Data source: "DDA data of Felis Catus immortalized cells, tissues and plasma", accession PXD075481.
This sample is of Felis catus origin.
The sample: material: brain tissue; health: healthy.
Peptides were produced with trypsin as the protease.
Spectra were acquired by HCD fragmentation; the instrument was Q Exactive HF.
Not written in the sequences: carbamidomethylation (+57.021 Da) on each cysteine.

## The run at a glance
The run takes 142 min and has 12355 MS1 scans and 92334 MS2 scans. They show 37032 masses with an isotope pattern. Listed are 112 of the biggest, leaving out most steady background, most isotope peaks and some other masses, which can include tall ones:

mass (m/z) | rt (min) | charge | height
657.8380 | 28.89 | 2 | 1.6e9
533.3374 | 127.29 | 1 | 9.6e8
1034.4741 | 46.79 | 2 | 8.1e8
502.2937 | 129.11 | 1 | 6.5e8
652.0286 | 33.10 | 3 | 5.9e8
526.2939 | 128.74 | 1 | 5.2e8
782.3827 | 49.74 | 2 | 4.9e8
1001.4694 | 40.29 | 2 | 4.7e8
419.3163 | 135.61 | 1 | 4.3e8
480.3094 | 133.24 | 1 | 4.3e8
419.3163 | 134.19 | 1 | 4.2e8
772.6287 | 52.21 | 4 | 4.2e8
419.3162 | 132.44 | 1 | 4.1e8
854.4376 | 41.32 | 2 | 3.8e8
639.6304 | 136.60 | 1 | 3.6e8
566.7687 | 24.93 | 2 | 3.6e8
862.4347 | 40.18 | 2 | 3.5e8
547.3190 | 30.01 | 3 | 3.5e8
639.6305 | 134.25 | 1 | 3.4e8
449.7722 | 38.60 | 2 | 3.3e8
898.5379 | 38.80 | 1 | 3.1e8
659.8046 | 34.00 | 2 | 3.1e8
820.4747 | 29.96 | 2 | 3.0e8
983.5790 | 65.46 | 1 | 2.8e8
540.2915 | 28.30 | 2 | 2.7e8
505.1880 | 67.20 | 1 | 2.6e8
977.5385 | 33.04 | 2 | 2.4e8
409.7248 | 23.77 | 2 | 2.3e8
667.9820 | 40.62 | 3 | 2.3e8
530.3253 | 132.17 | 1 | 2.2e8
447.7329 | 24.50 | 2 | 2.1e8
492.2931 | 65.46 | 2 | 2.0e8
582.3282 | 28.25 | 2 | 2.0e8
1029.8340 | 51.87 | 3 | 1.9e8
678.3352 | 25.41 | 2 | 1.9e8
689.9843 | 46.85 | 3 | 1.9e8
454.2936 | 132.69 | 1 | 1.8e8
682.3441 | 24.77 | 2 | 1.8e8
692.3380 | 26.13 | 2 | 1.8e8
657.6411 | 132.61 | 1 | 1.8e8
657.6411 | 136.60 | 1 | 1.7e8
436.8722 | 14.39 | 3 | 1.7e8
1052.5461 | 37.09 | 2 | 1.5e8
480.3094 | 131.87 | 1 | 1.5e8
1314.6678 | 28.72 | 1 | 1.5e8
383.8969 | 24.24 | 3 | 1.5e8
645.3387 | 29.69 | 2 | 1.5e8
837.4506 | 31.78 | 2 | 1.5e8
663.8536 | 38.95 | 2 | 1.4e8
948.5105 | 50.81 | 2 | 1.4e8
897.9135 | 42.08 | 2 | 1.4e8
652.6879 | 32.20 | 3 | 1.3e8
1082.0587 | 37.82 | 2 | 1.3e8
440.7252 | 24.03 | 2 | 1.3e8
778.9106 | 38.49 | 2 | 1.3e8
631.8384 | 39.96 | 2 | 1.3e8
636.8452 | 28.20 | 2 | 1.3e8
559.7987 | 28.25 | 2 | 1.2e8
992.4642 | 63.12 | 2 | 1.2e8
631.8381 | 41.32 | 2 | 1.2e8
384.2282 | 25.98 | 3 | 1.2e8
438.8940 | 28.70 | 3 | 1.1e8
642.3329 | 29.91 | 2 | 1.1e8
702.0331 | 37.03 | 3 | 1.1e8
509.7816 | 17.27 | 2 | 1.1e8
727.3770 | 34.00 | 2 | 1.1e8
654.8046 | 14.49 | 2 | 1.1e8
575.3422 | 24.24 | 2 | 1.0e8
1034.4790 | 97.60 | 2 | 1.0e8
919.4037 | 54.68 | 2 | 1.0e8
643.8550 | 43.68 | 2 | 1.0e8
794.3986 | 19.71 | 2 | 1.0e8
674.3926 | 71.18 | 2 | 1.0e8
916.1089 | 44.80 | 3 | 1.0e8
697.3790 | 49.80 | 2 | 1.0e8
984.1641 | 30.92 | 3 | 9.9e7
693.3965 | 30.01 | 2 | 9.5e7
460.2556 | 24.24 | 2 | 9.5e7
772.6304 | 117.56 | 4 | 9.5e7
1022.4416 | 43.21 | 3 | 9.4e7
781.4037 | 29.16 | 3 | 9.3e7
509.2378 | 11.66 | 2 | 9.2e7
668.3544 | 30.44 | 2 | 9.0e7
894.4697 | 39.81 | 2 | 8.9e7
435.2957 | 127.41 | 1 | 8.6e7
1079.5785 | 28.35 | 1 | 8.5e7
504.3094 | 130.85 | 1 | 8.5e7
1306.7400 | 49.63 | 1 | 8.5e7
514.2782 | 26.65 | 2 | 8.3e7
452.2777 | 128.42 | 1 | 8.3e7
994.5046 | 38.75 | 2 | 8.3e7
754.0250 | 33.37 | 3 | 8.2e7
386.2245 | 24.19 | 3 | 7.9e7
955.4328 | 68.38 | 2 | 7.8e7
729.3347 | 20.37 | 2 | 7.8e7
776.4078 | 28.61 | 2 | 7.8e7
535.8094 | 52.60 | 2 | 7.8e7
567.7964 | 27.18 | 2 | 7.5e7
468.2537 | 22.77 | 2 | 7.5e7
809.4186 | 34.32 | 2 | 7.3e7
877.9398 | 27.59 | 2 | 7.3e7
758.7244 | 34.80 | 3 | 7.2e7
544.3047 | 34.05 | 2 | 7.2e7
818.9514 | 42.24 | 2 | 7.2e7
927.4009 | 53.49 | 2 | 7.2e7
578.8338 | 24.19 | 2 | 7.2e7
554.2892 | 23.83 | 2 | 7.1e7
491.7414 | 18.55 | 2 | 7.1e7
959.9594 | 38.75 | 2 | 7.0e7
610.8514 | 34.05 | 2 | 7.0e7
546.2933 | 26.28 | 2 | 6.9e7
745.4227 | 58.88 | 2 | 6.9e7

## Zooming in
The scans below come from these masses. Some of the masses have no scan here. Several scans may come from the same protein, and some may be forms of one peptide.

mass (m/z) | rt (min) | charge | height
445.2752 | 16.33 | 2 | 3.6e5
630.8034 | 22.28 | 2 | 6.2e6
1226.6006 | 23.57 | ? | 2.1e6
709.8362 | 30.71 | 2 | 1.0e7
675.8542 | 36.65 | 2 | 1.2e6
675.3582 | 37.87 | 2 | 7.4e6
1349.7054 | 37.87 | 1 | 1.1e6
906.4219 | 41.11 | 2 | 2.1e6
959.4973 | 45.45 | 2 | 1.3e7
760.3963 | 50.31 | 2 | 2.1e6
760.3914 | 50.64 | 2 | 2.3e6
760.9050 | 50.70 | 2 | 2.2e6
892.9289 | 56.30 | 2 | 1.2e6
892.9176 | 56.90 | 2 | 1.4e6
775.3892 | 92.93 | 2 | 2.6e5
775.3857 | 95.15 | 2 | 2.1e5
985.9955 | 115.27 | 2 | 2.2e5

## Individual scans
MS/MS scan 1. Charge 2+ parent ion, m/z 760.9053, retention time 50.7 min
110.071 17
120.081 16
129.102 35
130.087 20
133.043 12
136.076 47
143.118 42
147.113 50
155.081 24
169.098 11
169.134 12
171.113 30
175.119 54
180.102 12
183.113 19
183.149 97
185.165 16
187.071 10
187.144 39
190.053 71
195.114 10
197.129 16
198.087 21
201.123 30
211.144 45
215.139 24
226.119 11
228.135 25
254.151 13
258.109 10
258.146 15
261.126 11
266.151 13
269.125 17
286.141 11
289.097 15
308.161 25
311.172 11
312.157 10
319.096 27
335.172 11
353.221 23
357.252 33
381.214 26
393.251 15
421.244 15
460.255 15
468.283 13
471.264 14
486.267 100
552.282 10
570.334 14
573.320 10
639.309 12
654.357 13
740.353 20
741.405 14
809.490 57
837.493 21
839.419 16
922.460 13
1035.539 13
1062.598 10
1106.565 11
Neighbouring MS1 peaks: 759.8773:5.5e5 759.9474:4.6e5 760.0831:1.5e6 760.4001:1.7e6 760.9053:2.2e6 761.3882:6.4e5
Candidates:
1) QVPILMVTSGGYQK (90%)
Source protein: Histone deacetylase domain-containing protein (HDAC11, A0ABI7XDL4)
Fragment assignments: y1 147.113, imm Y 136.076, y1-18 129.102, b2 228.135, b3-17 308.161, y1-17 130.087, y7 740.353, y8 839.419, b4-17 421.244, y2-17 258.146, y6 639.309, y5 552.282

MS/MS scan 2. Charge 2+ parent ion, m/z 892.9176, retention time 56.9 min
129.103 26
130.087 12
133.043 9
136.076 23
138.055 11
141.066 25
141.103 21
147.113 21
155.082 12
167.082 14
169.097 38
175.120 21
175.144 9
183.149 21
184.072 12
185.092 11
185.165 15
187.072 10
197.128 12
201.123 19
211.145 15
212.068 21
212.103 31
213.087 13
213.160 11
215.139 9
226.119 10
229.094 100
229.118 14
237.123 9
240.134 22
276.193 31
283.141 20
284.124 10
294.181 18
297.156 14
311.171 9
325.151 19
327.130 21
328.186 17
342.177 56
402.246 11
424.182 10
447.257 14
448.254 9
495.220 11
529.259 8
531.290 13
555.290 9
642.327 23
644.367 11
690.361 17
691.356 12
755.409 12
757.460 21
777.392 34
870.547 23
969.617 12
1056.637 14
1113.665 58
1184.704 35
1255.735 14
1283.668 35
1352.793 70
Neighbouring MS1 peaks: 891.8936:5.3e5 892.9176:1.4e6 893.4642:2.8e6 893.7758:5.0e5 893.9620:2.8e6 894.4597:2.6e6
Candidates:
1) NNLCPSGSTVISNFFK (90%)
Source protein: Tetraspanin (CD81, A0ABI7W5T5)
Fragment assignments: b2 229.094, b3 342.177, y12 1283.668, y1-18 129.103, y5 642.327, b2-17 212.068, y1 147.113, b3-17 325.151, y2 294.181, y6 755.409, y1-17 130.087, imm C(cam) 133.043, y4 555.290, internal-PSGSTV 529.259

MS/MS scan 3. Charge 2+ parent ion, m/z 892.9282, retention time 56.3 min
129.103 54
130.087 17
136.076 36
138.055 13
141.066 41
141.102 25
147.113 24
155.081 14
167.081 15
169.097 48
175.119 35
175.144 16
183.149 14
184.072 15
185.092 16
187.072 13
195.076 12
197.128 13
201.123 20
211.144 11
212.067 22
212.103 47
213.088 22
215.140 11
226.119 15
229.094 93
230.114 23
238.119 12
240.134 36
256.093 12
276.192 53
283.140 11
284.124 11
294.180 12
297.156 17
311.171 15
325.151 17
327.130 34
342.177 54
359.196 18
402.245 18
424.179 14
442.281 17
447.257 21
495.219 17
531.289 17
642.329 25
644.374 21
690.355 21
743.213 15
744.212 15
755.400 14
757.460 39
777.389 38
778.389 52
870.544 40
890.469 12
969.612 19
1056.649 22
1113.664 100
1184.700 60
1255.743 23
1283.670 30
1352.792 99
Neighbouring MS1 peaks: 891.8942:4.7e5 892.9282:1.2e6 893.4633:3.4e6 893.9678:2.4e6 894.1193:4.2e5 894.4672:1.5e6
Same precursor as scan 2. Recurring here: that scan's b2, b3, y1, y2, y5, y6 and y12.
Candidates:
1) NNLCPSGSTVISNFFK (90%)
Source protein: Tetraspanin (CD81, A0ABI7W5T5)
Fragment assignments: b2 229.094, b3 342.177, y1-18 129.103, y12 1283.670, y5 642.329, y1 147.113, b2-17 212.067, y1-17 130.087, b3-17 325.151, y6 755.400, y2 294.180

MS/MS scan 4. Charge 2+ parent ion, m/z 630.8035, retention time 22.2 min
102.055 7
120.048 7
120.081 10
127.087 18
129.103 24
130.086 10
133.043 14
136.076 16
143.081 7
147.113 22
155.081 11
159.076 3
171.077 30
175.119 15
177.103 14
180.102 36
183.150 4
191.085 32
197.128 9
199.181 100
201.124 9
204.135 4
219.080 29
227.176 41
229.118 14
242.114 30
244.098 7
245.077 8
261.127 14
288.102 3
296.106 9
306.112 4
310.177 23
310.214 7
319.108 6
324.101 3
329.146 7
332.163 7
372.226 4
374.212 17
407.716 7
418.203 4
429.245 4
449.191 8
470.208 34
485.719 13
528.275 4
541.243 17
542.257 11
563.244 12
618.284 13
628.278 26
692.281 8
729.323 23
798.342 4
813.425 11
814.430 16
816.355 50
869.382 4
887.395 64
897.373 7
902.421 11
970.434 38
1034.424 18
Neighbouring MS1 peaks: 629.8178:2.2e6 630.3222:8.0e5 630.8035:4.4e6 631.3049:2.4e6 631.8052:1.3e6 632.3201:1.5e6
Candidates:
1) LLM(+15.99)ASTSACYK (99%)
Source protein: Protein-arginine deiminase (PADI2, A0ABI8AK59)
Fragment assignments: a2 199.181, y8 887.395, y7 816.355, b2 227.176, y9-64 970.434, y3 470.208, internal-M(+15.99)A-28 191.085, internal-M(+15.99)A 219.080, y5 628.278, y1-18 129.103, y2 310.177, y6 729.323, y1 147.113, y9 1034.424, b3 374.212, y4 541.243, imm Y 136.076, imm C(cam) 133.043, internal-LM(+15.99) 261.127, y1-17 130.086, internal-CY-28 296.106, b3-64 310.214, internal-LM(+15.99)A 332.163, internal-SAC 319.108, y8-18 869.382, y7-18 798.342, internal-M(+15.99)AS 306.112, internal-AS 159.076, internal-M(+15.99)AS-18 288.102, internal-CY 324.101

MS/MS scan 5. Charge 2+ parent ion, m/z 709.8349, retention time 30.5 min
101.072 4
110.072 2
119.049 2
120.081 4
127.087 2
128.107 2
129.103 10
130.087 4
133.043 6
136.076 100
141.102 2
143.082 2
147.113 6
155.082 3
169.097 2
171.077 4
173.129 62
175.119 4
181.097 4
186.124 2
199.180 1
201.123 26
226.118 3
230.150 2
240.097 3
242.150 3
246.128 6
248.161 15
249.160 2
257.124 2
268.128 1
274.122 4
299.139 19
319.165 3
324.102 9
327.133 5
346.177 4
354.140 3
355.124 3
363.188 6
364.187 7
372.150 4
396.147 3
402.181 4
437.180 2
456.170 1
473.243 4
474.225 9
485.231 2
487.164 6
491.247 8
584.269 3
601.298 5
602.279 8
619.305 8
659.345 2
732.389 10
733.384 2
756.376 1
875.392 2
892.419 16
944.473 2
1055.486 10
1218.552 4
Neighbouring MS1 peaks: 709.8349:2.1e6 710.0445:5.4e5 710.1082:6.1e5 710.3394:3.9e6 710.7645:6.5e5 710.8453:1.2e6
Candidates:
1) SLYYCIQQDTK (99%)
Source protein: Annexin (ANXA2, A0ABI8A2I2)
Fragment assignments: imm Y 136.076, a2 173.129, b2 201.123, internal-YY-28 299.139, y7 892.419, y2 248.161, y8 1055.486, y1-18 129.103, y6 732.389, internal-YC 324.102, y4-17 474.225, y5-17 602.279, y5 619.305, y4 491.247, b3 364.187, internal-CI-28 246.128, y1 147.113, y3 363.188, internal-YYC 487.164, imm C(cam) 133.043, internal-YY 327.133, y5-18 601.298, y9 1218.552, internal-CI 274.122, internal-CIQ 402.181, b3-18 346.177, internal-QQD 372.150, imm Q 101.072, y1-17 130.087, internal-IQ 242.150, y7-17 875.392, y2-18 230.150, internal-QQ 257.124

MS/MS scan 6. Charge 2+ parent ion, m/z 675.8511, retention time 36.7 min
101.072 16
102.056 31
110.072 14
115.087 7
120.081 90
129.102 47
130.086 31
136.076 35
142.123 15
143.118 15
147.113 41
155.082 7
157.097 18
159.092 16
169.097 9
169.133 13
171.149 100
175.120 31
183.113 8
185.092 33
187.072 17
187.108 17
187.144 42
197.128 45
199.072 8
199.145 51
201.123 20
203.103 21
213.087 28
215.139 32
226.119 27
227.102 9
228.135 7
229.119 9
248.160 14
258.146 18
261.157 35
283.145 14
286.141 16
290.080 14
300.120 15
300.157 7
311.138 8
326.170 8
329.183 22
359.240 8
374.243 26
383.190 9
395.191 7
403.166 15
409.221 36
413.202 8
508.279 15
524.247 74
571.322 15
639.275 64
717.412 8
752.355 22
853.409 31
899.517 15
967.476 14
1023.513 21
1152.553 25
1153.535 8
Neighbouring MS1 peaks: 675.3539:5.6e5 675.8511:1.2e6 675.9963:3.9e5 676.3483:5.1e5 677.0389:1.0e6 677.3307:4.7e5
Candidates:
1) VVEGLTIN(+0.98)DFSR (99%)
Source protein: Malate dehydrogenase, cytoplasmic (MDH1, Q7YRU4)
Fragment assignments: a2 171.149, imm F 120.081, y4 524.247, y5 639.275, b2 199.145, y3 409.221, imm E 102.056, y7 853.409, y1 175.120, y10 1152.553, y6 752.355, y9 1023.513, internal-VEG 286.141, internal-EGL 300.157

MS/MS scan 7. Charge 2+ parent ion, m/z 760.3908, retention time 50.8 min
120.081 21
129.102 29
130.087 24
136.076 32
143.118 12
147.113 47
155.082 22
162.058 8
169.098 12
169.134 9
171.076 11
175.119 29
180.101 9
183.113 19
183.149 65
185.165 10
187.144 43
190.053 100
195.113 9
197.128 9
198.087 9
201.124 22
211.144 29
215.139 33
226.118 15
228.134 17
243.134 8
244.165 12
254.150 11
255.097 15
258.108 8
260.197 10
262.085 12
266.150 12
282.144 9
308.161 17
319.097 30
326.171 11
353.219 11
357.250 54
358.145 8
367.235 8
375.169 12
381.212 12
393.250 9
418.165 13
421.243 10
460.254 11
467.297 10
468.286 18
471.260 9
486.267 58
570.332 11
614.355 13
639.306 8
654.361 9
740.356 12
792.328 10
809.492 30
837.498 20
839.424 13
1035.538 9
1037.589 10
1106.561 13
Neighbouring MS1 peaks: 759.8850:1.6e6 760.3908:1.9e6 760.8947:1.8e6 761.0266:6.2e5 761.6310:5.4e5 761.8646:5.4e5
Against scan 1, the neutral mass is about 1.03 Da lighter. Recurring here: that scan's y1, y6, y7 and y8.
Candidates:
1) (-17.03)-QVPILM(+15.99)VTSGGYQK (90%)
Source protein: Histone deacetylase domain-containing protein (HDAC11, A0ABI7XDL4)
Fragment assignments: y1 147.113, imm Y 136.076, y1-18 129.102, y1-17 130.087, a2 183.113, b3 308.161, y8 839.424, y7 740.356, b4 421.243, y10-64 1035.538, a4 393.250, y6 639.306

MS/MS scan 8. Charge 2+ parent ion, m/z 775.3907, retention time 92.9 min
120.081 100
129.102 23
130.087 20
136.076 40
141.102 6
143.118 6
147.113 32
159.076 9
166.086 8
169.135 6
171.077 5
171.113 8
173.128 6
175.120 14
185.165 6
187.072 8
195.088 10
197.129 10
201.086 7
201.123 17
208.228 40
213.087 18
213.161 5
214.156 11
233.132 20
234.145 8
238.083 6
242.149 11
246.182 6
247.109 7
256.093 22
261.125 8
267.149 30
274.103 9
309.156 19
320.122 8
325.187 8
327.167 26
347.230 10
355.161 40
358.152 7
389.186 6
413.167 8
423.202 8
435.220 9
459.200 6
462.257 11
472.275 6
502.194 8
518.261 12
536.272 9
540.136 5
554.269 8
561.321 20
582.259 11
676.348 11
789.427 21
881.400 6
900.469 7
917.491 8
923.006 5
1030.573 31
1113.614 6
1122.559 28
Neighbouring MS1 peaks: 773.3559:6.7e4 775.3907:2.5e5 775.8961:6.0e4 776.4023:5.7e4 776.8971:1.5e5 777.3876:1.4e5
Candidates:
1) EGSVM(+15.99)LQIDVDTVK (99%)
Source protein: Methanethiol oxidase (SELENBP1, A0ABI7Z859)
Fragment assignments: b4-18 355.161, y1 147.113, y9 1030.573, y1-18 129.102, b3-18 256.093, y7 789.427, y1-17 130.087, y5 561.321, y4 462.257, y6 676.348, y3 347.230, a2 159.076, b3 274.103, b2 187.072, b5-18 502.194, y8 917.491, y8-17 900.469, y10-64 1113.614, internal-M(+15.99)LQ 389.186, y2 246.182

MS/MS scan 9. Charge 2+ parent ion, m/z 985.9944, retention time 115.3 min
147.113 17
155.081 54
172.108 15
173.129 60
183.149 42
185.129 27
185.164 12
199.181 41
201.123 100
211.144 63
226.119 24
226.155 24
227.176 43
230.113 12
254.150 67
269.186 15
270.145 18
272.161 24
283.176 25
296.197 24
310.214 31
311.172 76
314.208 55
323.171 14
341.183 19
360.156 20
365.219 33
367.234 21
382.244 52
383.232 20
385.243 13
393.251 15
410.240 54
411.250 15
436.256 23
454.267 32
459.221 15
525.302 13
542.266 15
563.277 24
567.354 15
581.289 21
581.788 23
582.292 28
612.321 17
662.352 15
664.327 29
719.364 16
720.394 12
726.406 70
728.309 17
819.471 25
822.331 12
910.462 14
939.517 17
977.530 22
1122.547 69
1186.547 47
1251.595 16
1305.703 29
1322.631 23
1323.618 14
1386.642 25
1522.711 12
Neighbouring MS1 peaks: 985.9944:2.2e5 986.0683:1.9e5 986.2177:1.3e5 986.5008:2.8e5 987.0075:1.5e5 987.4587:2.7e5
Candidates:
1) SLLASLAEPDFVM(+15.99)TDFAK (90%)
Source protein: Ubiquitin-like modifier-activating enzyme 1 (UBA1, A0ABI7WAR7)
Fragment assignments: b2 201.123, y10-64 1122.547, internal-LAS-18 254.150, a2 173.129, b3 314.208, y10 1186.547, y3 365.219, b5-18 454.267, y6-64 664.327, y5-18 563.277, internal-LAS 272.161, b3-18 296.197, y12-64 1322.631, y5 581.289, b4-18 367.234, internal-PDF 360.156, y1 147.113, y11-64 1251.595, internal-PDFV 459.221, b6-18 567.354, y8-64 910.462, b4 385.243

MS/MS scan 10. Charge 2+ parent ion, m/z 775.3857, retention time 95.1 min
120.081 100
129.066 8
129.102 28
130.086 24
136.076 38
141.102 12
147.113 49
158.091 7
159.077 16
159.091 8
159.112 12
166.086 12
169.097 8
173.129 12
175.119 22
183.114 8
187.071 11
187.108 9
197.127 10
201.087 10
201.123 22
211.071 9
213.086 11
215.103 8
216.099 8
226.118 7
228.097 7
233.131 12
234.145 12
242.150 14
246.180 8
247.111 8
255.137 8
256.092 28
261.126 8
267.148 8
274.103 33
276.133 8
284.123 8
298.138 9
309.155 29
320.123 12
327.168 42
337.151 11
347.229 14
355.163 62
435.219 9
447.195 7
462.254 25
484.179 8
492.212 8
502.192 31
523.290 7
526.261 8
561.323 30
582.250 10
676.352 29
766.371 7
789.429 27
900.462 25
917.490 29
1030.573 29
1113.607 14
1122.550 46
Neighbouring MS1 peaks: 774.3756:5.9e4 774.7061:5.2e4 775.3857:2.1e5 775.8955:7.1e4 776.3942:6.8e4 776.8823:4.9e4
The same precursor as scan 8, but 2 min later. Recurring here: scan 8's y2, y3, y4, y5, y6, y7, y8 and y9.
Candidates:
1) EGSVM(+15.99)LQIDVDTVK (99%)
Source protein: Methanethiol oxidase (SELENBP1, A0ABI7Z859)
Fragment assignments: b4-18 355.163, y1 147.113, b3 274.103, b5-18 502.192, y5 561.323, y9 1030.573, y8 917.490, y6 676.352, b3-18 256.092, y1-18 129.102, y7 789.429, y4 462.254, y8-17 900.462, y1-17 130.086, internal-TV 201.123, a2 159.077, internal-LQ 242.150, y10-64 1113.607, y3 347.229, internal-M(+15.99)L-28 233.131, internal-SV-28 159.112, internal-TV-28 173.129, b2 187.071, internal-SV 187.108, internal-VM(+15.99) 247.111, internal-M(+15.99)L 261.126, y2 246.180, internal-SV-18 169.097, internal-TV-18 183.114, internal-DV 215.103

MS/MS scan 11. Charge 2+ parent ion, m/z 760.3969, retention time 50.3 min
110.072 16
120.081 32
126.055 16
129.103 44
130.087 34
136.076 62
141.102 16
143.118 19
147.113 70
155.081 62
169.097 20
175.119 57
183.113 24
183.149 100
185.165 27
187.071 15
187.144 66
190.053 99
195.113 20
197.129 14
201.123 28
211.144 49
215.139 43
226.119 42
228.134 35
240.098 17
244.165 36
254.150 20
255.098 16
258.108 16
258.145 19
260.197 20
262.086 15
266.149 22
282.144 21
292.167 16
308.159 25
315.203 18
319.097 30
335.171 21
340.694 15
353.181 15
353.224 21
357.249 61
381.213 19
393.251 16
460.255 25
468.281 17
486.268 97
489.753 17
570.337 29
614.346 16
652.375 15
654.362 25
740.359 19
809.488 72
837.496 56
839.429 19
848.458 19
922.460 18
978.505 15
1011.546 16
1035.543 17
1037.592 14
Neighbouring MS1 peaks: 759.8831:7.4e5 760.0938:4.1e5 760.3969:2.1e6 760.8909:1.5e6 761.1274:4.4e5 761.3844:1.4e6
Same precursor as scan 7. Recurring here: that scan's b3, y1, y7 and y8.
Candidates:
1) (-17.03)-QVPILM(+15.99)VTSGGYQK (80%)
2) LPAAGGGGGGGGAPGEPLK (5%)
More than one sequence is compatible with the scan.
Source protein: Histone deacetylase domain-containing protein (HDAC11, A0ABI7XDL4), if the peptide is right
Fragment assignments, assuming the first: y1 147.113, imm Y 136.076, y1-18 129.103, y1-17 130.087, b3 308.159, a2 183.113, y2-17 258.145, y8 839.429, y7 740.359, y9-64 922.460, y10-64 1035.543

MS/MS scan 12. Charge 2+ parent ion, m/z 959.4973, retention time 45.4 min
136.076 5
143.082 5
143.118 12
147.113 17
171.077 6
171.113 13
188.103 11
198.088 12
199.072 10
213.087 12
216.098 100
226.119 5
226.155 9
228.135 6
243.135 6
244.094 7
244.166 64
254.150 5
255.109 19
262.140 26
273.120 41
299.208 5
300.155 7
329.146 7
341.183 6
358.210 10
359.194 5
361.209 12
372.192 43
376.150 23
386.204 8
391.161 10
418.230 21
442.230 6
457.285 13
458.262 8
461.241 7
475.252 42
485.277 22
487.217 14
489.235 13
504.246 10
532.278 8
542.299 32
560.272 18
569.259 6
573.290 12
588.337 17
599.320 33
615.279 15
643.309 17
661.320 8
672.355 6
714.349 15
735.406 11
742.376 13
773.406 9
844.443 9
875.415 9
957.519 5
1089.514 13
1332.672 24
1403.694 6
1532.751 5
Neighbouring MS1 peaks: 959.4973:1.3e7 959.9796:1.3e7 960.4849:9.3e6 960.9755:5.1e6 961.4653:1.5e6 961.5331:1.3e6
Candidates:
1) NTGIEAPDYLATVDVDPK (90%)
Source protein: Methanethiol oxidase (SELENBP1, A0ABI7Z859)
Fragment assignments: b2 216.098, y2 244.166, b3 273.120, y12 1332.672, internal-PDY 376.150, b3-18 255.109, internal-PDYLA 560.272, y1 147.113, internal-PDYL 489.235, b2-18 198.088, y5 573.290, a2 188.103, b2-17 199.072, a4 358.210, y2-18 226.155, y8 844.443, y7 773.406, b4 386.204, internal-PDYLAT 661.320, y4 458.262, internal-GIE 300.155, y3-18 341.183, b6-17 569.259, y6 672.355, y3 359.194, y9 957.519, y14 1532.751, imm Y 136.076

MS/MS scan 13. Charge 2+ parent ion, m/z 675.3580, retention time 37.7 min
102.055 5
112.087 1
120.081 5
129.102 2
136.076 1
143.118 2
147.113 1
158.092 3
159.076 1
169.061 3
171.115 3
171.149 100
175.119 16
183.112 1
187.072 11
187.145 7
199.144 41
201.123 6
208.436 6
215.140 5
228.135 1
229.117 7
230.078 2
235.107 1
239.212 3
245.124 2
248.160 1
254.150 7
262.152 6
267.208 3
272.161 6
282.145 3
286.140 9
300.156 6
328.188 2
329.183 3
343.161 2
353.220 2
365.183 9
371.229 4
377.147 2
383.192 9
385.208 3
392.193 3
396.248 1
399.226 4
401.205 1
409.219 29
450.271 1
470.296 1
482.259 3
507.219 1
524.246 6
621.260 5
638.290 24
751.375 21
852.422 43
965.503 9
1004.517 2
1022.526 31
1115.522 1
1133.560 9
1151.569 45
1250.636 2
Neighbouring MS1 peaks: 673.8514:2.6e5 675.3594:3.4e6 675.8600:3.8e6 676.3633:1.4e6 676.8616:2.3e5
Compared with scan 6, the neutral mass is about 0.99 Da lighter. Recurring here: scan 6's b2, y1, y3 and y4. Moved by the same mass: scan 6's y5 to 638.290, y6 to 751.375, y7 to 852.422, y9 to 1022.526, y10 to 1151.569.
Candidates:
1) VVEGLTINDFSR (99%)
Source protein: Malate dehydrogenase, cytoplasmic (MDH1, Q7YRU4)
Fragment assignments: a2 171.149, y10 1151.569, y7 852.422, b2 199.144, y9 1022.526, y3 409.219, y5 638.290, y6 751.375, y1 175.119, internal-EG 187.072, y8 965.503, internal-VEG 286.140, y10-18 1133.560, internal-VE 229.117, internal-LT-28 187.145, internal-GLT-18 254.150, internal-VE-28 201.123, y4 524.246, y2 262.152, internal-EGL 300.156, internal-GLT 272.161, imm F 120.081, y5-17 621.260, imm E 102.055, internal-LT 215.140, internal-VEGL 399.226, internal-EGL-18 282.145, internal-EG-18 169.061, internal-TIN 329.183, y3-17 392.193, b4 385.208, y1-17 158.092, y9-18 1004.517, y11 1250.636, y2-17 245.124, internal-IND 343.161, internal-NDF 377.147, internal-ND 230.078, b3 328.188, internal-EGLT 401.205, imm R-17 112.087, internal-IN 228.135, y4-17 507.219, internal-FS 235.107, internal-EG-28 159.076

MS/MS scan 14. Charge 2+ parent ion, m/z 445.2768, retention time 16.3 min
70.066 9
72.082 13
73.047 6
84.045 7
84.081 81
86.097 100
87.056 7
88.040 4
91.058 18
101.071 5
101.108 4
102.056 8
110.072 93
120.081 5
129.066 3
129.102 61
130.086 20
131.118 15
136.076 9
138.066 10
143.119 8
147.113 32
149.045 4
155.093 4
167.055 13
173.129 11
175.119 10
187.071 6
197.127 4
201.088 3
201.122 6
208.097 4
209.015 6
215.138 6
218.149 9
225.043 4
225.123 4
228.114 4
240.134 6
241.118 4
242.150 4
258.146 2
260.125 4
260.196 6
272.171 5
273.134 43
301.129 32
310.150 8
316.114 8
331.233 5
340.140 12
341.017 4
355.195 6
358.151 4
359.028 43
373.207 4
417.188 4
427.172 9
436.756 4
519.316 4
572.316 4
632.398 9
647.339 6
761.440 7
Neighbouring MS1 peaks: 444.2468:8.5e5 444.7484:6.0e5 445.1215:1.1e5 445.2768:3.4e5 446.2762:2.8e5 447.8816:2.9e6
Candidates:
1) KELTSALK (99%)
Source protein: Annexin (ANXA2, A0ABI8A2I2)
Fragment assignments: imm L/I 86.097, imm K-17 84.081, y1-18 129.102, y1 147.113, y1-17 130.086, y6 632.398, imm E 102.056, imm E-18 84.045, y7 761.440, y2 260.196, b2-18 240.134, y4-17^2+ 201.122, y3 331.233, y5 519.316, internal-LTSA 373.207, b2-17 241.118, precursor-17^2+ 436.756, a1 101.108, internal-TSA 260.125, b2 258.146

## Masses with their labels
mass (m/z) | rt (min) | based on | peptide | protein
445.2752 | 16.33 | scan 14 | KELTSALK | ANXA2
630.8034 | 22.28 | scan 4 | LLM(+15.99)ASTSACYK | PADI2
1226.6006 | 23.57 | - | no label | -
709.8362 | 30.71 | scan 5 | SLYYCIQQDTK | ANXA2
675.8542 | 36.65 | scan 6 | VVEGLTIN(+0.98)DFSR | MDH1
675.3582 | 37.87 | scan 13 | VVEGLTINDFSR | MDH1
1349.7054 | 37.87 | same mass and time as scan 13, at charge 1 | VVEGLTINDFSR | MDH1
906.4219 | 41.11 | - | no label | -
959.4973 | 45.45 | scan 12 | NTGIEAPDYLATVDVDPK | SELENBP1
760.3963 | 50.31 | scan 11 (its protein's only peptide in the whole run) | (-17.03)-QVPILM(+15.99)VTSGGYQK (uncertain) | HDAC11, if the peptide is right (rests on one peptide)
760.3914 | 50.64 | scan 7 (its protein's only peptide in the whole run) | (-17.03)-QVPILM(+15.99)VTSGGYQK | HDAC11 (rests on one peptide)
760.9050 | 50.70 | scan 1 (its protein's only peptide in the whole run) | QVPILMVTSGGYQK | HDAC11 (rests on one peptide)
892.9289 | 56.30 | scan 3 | NNLCPSGSTVISNFFK | CD81
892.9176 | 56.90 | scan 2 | NNLCPSGSTVISNFFK | CD81
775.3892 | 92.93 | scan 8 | EGSVM(+15.99)LQIDVDTVK | SELENBP1
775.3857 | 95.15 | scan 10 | EGSVM(+15.99)LQIDVDTVK | SELENBP1
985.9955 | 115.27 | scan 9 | SLLASLAEPDFVM(+15.99)TDFAK | UBA1

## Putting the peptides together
- Scans 5 and 14: 2 peptides of Annexin (ANXA2, A0ABI8A2I2). These scans cover residues 109-116 and 342-352 of its 367 residues.
- Scans 8, 10 and 12: 2 peptides of Methanethiol oxidase (SELENBP1, A0ABI7Z859). These scans cover residues 44-61 and 429-442 of its 481 residues.